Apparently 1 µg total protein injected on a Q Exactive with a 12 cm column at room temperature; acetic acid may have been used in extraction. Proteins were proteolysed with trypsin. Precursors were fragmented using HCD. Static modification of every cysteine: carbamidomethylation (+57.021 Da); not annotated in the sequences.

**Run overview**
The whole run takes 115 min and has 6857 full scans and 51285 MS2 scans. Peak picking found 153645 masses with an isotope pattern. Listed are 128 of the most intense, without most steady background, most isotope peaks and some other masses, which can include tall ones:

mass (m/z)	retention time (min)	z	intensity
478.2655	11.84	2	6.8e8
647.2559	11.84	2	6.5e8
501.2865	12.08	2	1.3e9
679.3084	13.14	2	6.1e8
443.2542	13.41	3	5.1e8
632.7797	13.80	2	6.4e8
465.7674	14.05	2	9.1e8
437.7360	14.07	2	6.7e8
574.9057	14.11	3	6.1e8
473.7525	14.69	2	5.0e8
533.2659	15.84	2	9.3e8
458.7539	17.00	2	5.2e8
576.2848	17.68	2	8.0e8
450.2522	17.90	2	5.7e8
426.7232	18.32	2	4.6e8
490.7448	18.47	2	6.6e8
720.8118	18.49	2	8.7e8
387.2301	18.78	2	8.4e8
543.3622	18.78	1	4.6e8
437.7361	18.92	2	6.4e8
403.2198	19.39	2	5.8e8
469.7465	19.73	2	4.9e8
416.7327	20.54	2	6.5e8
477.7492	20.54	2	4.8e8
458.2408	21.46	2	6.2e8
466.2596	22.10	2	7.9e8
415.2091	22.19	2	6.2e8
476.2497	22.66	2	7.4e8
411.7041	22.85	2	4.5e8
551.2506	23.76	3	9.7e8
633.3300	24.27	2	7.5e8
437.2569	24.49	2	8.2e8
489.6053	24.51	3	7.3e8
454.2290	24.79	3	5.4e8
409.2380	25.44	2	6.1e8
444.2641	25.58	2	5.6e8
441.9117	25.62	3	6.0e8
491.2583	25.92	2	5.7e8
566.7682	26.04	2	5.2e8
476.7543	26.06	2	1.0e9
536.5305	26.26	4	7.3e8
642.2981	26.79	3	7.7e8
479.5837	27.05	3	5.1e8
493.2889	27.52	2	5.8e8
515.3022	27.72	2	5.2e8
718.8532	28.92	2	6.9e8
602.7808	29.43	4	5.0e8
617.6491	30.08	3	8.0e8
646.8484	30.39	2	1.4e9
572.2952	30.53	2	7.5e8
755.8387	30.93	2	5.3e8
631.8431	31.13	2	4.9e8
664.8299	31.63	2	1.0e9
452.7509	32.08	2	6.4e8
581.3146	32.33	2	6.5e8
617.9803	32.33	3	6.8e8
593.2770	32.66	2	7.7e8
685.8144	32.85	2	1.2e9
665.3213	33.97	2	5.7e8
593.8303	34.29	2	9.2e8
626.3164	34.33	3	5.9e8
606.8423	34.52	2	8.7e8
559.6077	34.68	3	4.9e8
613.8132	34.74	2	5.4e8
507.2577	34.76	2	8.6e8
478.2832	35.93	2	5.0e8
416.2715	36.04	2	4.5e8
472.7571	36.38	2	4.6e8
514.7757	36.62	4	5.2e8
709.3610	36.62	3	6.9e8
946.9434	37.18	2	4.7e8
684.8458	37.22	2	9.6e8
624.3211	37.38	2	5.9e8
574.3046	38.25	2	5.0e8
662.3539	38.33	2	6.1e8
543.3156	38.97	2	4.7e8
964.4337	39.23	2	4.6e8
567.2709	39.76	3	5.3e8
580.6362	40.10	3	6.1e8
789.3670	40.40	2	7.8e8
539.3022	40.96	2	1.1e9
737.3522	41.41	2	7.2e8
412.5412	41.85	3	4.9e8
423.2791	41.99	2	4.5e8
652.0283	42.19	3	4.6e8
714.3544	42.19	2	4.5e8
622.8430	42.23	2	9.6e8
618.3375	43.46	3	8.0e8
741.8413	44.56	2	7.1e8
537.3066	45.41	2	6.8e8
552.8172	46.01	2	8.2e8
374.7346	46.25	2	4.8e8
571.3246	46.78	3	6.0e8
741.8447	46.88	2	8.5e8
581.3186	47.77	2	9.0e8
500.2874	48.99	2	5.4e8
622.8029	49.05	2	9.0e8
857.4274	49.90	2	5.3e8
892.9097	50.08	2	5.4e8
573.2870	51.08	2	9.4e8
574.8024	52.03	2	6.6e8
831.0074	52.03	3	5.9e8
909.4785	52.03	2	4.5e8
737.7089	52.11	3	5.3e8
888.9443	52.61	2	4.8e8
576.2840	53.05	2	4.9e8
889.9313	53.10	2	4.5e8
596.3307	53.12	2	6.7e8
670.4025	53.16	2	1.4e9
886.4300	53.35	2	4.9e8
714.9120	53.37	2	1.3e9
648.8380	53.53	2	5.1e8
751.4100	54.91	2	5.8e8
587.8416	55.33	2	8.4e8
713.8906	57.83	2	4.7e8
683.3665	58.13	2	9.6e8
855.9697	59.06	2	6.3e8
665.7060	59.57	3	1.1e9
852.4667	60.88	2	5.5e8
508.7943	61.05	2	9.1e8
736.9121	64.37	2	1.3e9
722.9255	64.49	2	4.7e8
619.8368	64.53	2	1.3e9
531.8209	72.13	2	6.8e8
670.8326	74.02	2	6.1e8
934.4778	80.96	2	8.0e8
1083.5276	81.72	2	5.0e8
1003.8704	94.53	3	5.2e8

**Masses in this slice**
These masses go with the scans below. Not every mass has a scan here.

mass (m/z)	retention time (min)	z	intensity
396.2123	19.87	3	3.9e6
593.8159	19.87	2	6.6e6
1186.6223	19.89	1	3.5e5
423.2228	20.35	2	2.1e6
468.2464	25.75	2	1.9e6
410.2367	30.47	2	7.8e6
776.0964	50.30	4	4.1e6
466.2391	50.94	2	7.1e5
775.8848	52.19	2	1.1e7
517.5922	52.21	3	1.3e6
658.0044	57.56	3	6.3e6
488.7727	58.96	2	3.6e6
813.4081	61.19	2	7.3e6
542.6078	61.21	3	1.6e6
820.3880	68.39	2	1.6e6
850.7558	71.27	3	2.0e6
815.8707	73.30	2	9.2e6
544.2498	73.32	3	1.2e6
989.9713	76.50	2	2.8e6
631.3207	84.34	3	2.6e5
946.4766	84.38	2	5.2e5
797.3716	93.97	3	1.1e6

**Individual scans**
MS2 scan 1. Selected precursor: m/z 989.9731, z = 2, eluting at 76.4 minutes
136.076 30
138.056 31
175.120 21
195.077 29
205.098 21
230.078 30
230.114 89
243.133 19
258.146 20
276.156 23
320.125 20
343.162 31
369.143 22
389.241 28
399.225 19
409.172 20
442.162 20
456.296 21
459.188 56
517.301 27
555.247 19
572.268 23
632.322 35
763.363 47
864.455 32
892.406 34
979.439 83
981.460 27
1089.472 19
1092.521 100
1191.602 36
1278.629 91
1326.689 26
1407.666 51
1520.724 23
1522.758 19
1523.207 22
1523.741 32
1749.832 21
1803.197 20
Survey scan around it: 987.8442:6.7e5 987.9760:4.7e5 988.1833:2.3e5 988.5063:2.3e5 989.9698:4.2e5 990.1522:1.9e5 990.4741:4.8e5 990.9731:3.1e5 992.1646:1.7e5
ID: TQNDLESVISEMDQLEK
Assignment confidence: very high
Peaks accounted for: y9 at 1092.521, y11 at 1278.629, b2 at 230.114, y8 at 979.439, b4 at 459.188, y12 at 1407.666, y6 at 763.363, y10 at 1191.602, y5 at 632.322, y7 at 892.406, int. NDL at 343.162, int. ND at 230.078, y3 at 389.241, y4 at 517.301, precursor-NH3²⁺ at 981.460, y2 at 276.156, y13 at 1520.724, b5 at 572.268, y15 at 1749.832, b4-NH3 at 442.162, y2-H2O at 258.146, int. LE at 243.133, b5-NH3 at 555.247

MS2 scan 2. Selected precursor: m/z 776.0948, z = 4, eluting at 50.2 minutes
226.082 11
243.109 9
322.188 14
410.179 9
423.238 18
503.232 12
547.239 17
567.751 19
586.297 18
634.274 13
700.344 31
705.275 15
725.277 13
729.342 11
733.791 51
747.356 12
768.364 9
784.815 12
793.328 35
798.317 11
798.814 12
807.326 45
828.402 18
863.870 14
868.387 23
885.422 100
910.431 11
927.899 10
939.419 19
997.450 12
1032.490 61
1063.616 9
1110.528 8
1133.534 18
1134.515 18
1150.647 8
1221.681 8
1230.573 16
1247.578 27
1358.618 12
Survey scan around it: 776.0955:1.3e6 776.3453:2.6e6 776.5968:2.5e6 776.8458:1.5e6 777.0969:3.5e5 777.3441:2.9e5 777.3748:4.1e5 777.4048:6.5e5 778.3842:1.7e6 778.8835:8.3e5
ID: SGHQHSIGSNECDGFIQNTFGQNYTFR
Assignment confidence: very high
Peaks accounted for: y7 at 885.422, y8 at 1032.490, b14²⁺ at 733.791, b15²⁺ at 807.326, y5 at 700.344, y10 at 1247.578, y7-NH3 at 868.387, b11²⁺ at 567.751, y9 at 1133.534, y4 at 586.297, y6 at 828.402, y3 at 423.238, b5 at 547.239, y10-NH3 at 1230.573, b13²⁺ at 705.275, y2 at 322.188, b16²⁺ at 863.870, b6 at 634.274, b14-NH3²⁺ at 725.277, y11-NH3 at 1358.618, b10²⁺ at 503.232, b15-NH3²⁺ at 798.814, b7 at 747.356, b7-H2O at 729.342, b15-H2O²⁺ at 798.317, b17²⁺ at 927.899, int. QN at 243.109, b4 at 410.179

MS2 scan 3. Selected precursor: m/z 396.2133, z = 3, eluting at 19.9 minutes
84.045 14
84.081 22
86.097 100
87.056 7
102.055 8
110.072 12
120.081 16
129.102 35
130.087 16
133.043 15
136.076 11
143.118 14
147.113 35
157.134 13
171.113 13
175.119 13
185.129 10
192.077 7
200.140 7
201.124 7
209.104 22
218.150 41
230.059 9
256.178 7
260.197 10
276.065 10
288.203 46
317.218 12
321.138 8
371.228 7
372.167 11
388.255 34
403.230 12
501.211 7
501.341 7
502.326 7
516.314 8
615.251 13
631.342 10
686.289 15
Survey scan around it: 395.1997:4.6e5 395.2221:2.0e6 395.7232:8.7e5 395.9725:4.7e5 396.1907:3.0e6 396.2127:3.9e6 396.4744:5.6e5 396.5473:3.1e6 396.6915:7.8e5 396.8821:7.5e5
ID: AHYENALAVAK
Assignment confidence: very high
Peaks accounted for: immonium L/I at 86.097, y2 at 218.150, y1 at 147.113, y1-H2O at 129.102, y4 at 388.255, immonium K-NH3 at 84.081, b2 at 209.104, y1-NH3 at 130.087, b6 at 686.289, int. AV-CO at 143.118, immonium E-H2O at 84.045, int. AV at 171.113, b5 at 615.251, int. AL-CO at 157.134, y3 at 317.218, immonium H at 110.072, b3 at 372.167, immonium Y at 136.076, int. AL at 185.129, immonium E at 102.055, y2-NH3 at 201.124, y2-H2O at 200.140, y4-NH3 at 371.228, y5 at 501.341, b4 at 501.211, immonium N at 87.056

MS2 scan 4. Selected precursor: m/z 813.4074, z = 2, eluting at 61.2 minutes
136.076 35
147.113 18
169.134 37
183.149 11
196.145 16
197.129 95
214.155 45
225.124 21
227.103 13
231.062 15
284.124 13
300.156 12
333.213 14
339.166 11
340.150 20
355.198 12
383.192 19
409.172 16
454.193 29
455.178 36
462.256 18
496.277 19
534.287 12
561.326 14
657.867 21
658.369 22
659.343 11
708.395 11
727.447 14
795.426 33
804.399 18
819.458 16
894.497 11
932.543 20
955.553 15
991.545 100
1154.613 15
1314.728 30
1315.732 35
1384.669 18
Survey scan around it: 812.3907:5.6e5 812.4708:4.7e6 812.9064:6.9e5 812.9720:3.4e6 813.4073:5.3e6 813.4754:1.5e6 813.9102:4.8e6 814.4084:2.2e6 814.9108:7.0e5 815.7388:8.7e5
ID: QLDDYPVSFVESVK
Assignment confidence: very high
Peaks accounted for: y9 at 991.545, int. PV at 197.129, a2 at 214.155, int. PV-CO at 169.134, b4-NH3 at 455.178, immonium Y at 136.076, y7 at 795.426, b4-H2O at 454.193, b2-NH3 at 225.124, b3-NH3 at 340.150, y9²⁺ at 496.277, y1 at 147.113, precursor-H2O²⁺ at 804.399, y12 at 1384.669, y4 at 462.256, int. DD at 231.062, y10 at 1154.613, y5 at 561.326, y3 at 333.213, y8 at 894.497, int. PVSFVE at 659.343, b3-H2O at 339.166, y6 at 708.395

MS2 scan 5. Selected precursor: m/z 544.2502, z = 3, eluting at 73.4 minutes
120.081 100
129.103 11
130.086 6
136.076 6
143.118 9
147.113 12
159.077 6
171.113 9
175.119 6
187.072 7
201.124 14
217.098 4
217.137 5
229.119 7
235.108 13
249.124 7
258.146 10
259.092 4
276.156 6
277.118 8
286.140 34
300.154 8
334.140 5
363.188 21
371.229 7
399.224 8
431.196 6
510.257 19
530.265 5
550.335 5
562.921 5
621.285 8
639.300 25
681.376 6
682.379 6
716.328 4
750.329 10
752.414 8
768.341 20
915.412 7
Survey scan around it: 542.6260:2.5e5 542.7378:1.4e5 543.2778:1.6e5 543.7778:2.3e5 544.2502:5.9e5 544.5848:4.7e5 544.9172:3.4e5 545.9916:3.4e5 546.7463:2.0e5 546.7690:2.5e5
ID: VADLMADFEEFSEK
Assignment confidence: very high
Peaks accounted for: immonium F at 120.081, b3 at 286.140, y5 at 639.300, y3 at 363.188, y6 at 768.341, y4 at 510.257, int. DL-CO at 201.124, int. FS at 235.108, y1 at 147.113, y1-H2O at 129.103, y6-H2O at 750.329, a3 at 258.146, b2 at 171.113, a2 at 143.118, int. ADL at 300.154, y5-H2O at 621.285, b4 at 399.224, int. FE at 277.118, a4 at 371.229, int. AD at 187.072, y7 at 915.412, int. FE-CO at 249.124, int. DL at 229.119, y2 at 276.156, int. AD-CO at 159.077, int. ADLM at 431.196, y1-NH3 at 130.086, int. ADF at 334.140, b5 at 530.265, int. FS-H2O at 217.098, b7 at 716.328, int. EE at 259.092

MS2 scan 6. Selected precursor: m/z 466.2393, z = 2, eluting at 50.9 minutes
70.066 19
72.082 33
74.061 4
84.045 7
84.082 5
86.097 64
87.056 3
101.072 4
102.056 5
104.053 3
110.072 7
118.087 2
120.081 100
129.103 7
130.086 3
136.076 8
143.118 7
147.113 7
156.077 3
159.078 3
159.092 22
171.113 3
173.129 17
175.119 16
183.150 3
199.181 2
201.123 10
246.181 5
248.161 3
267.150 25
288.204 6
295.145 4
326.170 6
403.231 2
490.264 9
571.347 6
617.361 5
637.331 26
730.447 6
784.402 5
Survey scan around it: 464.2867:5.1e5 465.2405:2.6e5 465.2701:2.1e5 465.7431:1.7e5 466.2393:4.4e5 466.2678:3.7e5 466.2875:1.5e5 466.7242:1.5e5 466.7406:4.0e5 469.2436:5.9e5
ID: FFFSVER
Assignment confidence: very high
Peaks accounted for: immonium F at 120.081, immonium V at 72.082, y5 at 637.331, a2 at 267.150, y1 at 175.119, y4 at 490.264, immonium E-H2O at 84.045, y6 at 784.402, immonium E at 102.056, b2 at 295.145, y3 at 403.231

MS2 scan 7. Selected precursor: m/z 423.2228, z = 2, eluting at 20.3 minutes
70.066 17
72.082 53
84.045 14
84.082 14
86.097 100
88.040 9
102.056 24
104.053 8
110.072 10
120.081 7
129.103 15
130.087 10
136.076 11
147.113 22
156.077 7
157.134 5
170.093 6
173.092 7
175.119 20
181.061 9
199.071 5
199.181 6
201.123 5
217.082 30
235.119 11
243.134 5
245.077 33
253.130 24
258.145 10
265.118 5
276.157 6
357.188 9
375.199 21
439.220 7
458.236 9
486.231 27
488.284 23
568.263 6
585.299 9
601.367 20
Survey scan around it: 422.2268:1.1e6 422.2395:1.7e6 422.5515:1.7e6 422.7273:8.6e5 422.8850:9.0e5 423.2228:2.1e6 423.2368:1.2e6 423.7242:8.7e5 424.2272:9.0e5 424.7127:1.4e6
ID: DELIAER
Assignment confidence: low
Peaks accounted for: immonium L/I at 86.097, b2 at 245.077, a2 at 217.082, immonium E at 102.056, y4 at 488.284, y3 at 375.199, y5 at 601.367, y1 at 175.119, immonium E-H2O at 84.045, y3-H2O at 357.188, a1 at 88.040, int. EL at 243.134
Likely co-fragmented peptide: RAEEVLEYEK (3+, m/z 422.55): y1 at 147.113, y2 at 276.157, y3 at 439.220, b4 at 486.231, y4 at 568.263, b5 at 585.299

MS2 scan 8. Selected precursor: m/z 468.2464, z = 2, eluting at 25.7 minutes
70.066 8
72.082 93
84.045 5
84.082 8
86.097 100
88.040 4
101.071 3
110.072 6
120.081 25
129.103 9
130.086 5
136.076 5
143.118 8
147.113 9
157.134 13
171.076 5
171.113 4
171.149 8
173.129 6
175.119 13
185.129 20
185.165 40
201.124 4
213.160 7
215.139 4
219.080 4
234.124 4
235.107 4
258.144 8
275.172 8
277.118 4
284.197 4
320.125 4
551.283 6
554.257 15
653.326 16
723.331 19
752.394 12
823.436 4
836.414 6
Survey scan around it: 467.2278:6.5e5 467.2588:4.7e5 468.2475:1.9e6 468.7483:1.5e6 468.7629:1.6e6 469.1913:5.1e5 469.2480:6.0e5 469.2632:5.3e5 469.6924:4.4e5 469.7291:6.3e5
ID: VLGDFEQK
Assignment confidence: very high
Peaks accounted for: immonium L/I at 86.097, immonium V at 72.082, a2 at 185.165, immonium F at 120.081, y6 at 723.331, y1-H2O at 129.103, y1 at 147.113, y2-NH3 at 258.144, int. LG-CO at 143.118, y2 at 275.172, immonium K-NH3 at 84.082, b2 at 213.160, y7 at 836.414, y4 at 551.283, y1-NH3 at 130.086, immonium E-H2O at 84.045, immonium D at 88.040, int. GDF at 320.125, int. FE at 277.118, int. LG at 171.113, immonium Q at 101.071
Likely co-fragmented peptide: LAVVTYDR (2+, m/z 468.76): y1 at 175.119, b2 at 185.129, b3 at 284.197, y4 at 554.257, y5 at 653.326, y6 at 752.394, y7 at 823.436

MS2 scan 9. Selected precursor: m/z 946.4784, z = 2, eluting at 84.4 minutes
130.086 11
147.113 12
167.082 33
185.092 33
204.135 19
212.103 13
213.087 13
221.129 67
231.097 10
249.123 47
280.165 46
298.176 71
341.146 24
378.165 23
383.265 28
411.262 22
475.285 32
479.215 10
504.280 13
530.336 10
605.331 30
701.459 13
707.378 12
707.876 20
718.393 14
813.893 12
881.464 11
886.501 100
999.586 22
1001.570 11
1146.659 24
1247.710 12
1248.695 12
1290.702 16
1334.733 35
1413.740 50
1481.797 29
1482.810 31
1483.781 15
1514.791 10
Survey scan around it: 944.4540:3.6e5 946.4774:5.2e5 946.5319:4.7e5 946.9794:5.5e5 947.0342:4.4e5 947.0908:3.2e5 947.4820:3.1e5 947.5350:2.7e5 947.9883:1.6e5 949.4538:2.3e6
ID: TFETPNEWADLISALGK
Assignment confidence: high
Peaks accounted for: a2 at 221.129, y13 at 1413.740, b2 at 249.123, y5 at 475.285, int. PNE at 341.146, b3 at 378.165, y2 at 204.135, y7 at 701.459, y1 at 147.113, y13²⁺ at 707.378, y1-NH3 at 130.086, y14 at 1514.791, b4 at 479.215

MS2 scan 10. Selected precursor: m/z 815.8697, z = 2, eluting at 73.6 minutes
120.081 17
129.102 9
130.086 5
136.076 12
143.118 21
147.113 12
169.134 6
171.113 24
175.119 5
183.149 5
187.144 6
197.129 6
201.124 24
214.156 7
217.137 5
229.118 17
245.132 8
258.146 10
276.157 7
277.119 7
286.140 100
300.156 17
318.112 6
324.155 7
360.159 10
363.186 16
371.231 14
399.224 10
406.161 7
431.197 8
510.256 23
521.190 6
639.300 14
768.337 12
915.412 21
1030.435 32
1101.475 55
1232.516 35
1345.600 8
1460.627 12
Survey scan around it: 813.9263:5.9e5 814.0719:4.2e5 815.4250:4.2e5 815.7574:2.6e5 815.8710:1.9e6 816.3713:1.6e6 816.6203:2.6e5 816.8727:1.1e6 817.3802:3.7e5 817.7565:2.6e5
Same neutral mass as scan 5, in a different charge state and at about the same time. Shared peaks include that scan's b4, y1, y2, y3, y4, y5, y6 and y7.
ID: VADLMADFEEFSEK
Assignment confidence: very high
Peaks accounted for: b3 at 286.140, y9 at 1101.475, y10 at 1232.516, y8 at 1030.435, int. DL-CO at 201.124, b2 at 171.113, y4 at 510.256, a2 at 143.118, y7 at 915.412, immonium F at 120.081, int. DL at 229.118, int. ADL at 300.156, y3 at 363.186, y5 at 639.300, a4 at 371.231, y6 at 768.337, y12 at 1460.627, y1 at 147.113, b4 at 399.224, a3 at 258.146, int. DLM at 360.159, y1-H2O at 129.102, int. ADLM at 431.197, int. LM at 245.132, y11 at 1345.600, y2 at 276.157, int. FEE at 406.161, int. FE at 277.119, int. DFEE at 521.190, int. MAD at 318.112, y1-NH3 at 130.086, int. LM-CO at 217.137

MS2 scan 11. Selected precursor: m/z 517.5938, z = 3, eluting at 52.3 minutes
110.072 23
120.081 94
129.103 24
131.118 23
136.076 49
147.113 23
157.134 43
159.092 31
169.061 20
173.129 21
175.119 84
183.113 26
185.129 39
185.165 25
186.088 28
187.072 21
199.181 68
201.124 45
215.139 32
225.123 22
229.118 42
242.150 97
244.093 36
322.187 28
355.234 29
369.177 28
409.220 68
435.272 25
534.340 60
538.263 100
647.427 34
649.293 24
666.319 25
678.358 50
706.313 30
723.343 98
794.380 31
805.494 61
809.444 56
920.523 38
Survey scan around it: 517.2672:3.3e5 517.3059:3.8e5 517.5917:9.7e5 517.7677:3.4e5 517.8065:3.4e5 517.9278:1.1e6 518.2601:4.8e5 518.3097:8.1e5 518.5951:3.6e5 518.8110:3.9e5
ID: LQIWDTAGQESFR
Assignment confidence: very high
Peaks accounted for: y4 at 538.263, y6 at 723.343, b2 at 242.150, immonium F at 120.081, y1 at 175.119, y3 at 409.220, y7 at 794.380, immonium W at 159.092, y6-NH3 at 706.313, b3 at 355.234, int. GQ at 186.088, y2 at 322.187, y5 at 666.319, y5-NH3 at 649.293, b2-NH3 at 225.123

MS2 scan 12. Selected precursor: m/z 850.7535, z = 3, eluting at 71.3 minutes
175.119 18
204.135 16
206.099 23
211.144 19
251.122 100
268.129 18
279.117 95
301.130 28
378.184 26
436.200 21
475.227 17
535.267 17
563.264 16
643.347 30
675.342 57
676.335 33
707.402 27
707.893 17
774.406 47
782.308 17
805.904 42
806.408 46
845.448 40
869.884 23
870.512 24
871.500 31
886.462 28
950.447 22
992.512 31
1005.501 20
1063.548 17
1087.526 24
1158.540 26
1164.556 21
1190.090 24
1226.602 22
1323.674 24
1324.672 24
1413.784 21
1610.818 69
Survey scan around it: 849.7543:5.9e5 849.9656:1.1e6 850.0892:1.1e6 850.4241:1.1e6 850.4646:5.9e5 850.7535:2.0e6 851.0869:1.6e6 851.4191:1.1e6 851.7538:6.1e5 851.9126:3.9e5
ID: MFVYGGWVPLLEHASTEQQTEK
Assignment confidence: high
Peaks accounted for: a2 at 251.122, b2 at 279.117, y14 at 1610.818, y14²⁺+i at 806.408, y14²⁺ at 805.904, int. GGW at 301.130, y10 at 1158.540, b3 at 378.184, b19²⁺ at 1087.526, y8 at 950.447, y18²⁺ at 1005.501

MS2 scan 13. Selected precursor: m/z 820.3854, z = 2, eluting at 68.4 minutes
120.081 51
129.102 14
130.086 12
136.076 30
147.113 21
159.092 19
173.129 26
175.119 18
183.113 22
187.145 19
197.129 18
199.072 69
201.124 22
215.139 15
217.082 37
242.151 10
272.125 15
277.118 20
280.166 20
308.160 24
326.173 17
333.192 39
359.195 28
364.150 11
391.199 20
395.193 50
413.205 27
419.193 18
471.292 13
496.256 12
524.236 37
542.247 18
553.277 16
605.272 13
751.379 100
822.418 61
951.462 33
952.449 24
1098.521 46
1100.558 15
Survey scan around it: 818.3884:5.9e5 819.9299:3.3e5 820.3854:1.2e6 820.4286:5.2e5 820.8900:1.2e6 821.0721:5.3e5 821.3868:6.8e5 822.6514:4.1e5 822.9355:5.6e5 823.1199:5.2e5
ID: [-17.0265]-QTLSEFEAPTGYWK
Assignment confidence: very high
Peaks accounted for: y6 at 751.379, int. SE-H2O at 199.072, y7 at 822.418, immonium F at 120.081, b4-H2O at 395.193, y9 at 1098.521, y2 at 333.192, b5-H2O at 524.236, int. SE at 217.082, y8 at 951.462, immonium Y at 136.076, b4 at 413.205, int. LS-CO at 173.129, b3-H2O at 308.160, int. LS-H2O at 183.113, int. LS at 201.124, y1 at 147.113, int. EF at 277.118, immonium W at 159.092, int. TL-CO at 187.145, int. TL-H2O at 197.129, int. PTGY at 419.193, b5 at 542.247, b3 at 326.173, y4 at 553.277, int. TL at 215.139, y1-H2O at 129.102, int. PTGYW at 605.272, y1-NH3 at 130.086, y3 at 496.256, int. SEF at 364.150

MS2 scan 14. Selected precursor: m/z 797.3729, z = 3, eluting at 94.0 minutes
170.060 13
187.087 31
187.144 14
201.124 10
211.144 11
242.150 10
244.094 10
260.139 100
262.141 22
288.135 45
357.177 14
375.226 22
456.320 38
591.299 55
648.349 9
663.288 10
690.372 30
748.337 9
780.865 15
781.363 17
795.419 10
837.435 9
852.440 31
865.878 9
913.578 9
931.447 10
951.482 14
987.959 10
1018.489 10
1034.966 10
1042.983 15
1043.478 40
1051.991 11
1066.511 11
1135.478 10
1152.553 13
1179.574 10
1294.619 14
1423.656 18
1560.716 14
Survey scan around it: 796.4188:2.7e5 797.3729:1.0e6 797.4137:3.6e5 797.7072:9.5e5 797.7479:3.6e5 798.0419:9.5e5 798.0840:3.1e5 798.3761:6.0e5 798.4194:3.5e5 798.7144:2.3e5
ID: TWQDLWHEDLDNFVSELDK
Assignment confidence: very high
Peaks accounted for: a2 at 260.139, y5 at 591.299, b2 at 288.135, y17-NH3²⁺ at 1043.478, y6 at 690.372, y2 at 262.141, y3 at 375.226, y12 at 1423.656, y13²⁺+i at 781.363, y17-H2O²⁺ at 1042.983, y13²⁺ at 780.865, y11 at 1294.619, int. QDL at 357.177, y13 at 1560.716, y8 at 951.482, y9 at 1066.511, y17²⁺ at 1051.991, y10 at 1179.574, int. QD at 244.094, y16²⁺ at 987.959, y7 at 837.435

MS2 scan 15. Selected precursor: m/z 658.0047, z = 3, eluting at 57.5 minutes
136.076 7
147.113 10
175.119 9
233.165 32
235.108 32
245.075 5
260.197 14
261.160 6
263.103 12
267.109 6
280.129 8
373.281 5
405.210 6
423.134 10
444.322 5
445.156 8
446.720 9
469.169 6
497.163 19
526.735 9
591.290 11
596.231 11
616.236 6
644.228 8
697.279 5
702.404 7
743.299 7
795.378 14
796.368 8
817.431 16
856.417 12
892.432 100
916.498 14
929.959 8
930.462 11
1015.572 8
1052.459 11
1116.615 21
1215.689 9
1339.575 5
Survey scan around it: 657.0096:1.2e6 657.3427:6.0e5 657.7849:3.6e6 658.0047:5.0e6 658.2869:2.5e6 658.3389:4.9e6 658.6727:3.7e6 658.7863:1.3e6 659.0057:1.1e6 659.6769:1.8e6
ID: LFDDEHVTVVDEEAILK
Assignment confidence: very high
Peaks accounted for: a2 at 233.165, y10 at 1116.615, int. DDEH at 497.163, y7 at 817.431, y2 at 260.197, y8 at 916.498, y15²⁺ at 856.417, y16²⁺+i at 930.462, y1 at 147.113, y11 at 1215.689, y9 at 1015.572, int. DEEA at 445.156, y16²⁺ at 929.959, y6 at 702.404, b2 at 261.160, y3 at 373.281, y4 at 444.322
Likely co-fragmented peptide: DFCPGFWTER (2+, m/z 657.78): y1 at 175.119, b2 at 263.103, y3 at 405.210, b3 at 423.134, y4 at 591.290, y6 at 795.378, y7 at 892.432, y8 at 1052.459

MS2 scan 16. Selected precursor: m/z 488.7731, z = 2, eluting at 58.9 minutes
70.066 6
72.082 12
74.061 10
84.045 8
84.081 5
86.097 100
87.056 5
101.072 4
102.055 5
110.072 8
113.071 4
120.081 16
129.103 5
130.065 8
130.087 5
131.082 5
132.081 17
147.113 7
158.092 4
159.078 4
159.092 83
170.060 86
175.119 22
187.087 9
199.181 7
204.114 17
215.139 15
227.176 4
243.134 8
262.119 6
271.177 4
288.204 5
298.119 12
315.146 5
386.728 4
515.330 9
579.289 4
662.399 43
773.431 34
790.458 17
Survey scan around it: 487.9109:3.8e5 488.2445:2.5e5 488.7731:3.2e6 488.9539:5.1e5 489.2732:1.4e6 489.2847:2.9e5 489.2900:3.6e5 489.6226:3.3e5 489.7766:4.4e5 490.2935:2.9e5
ID: WQFNLLR
Assignment confidence: very high
Peaks accounted for: immonium L/I at 86.097, immonium W at 159.092, y5 at 662.399, y6-NH3 at 773.431, y1 at 175.119, y6 at 790.458, immonium F at 120.081, b2-NH3 at 298.119, y4 at 515.330, immonium Q-NH3 at 84.045, int. LL-CO at 199.181, int. FN at 262.119, b2 at 315.146, immonium N at 87.056, y2 at 288.204, y1-NH3 at 158.092, y2-NH3 at 271.177, immonium Q at 101.072, int. LL at 227.176

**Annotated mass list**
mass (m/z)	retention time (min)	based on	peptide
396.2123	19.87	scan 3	AHYENALAVAK
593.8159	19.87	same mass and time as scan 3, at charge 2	AHYENALAVAK
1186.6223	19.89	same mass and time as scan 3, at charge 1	AHYENALAVAK
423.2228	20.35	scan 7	DELIAER (uncertain)
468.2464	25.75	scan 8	VLGDFEQK
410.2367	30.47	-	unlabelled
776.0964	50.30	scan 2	SGHQHSIGSNECDGFIQNTFGQNYTFR
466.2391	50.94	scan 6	FFFSVER
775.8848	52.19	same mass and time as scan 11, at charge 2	LQIWDTAGQESFR
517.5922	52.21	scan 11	LQIWDTAGQESFR
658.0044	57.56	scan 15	LFDDEHVTVVDEEAILK
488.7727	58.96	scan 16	WQFNLLR
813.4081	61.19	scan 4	QLDDYPVSFVESVK
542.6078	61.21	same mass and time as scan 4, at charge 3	QLDDYPVSFVESVK
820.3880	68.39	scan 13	[-17.0265]-QTLSEFEAPTGYWK
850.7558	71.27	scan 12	MFVYGGWVPLLEHASTEQQTEK
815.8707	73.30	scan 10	VADLMADFEEFSEK
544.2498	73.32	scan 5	VADLMADFEEFSEK
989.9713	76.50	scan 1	TQNDLESVISEMDQLEK
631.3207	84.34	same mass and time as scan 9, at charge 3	TFETPNEWADLISALGK
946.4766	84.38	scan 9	TFETPNEWADLISALGK
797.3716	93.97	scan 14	TWQDLWHEDLDNFVSELDK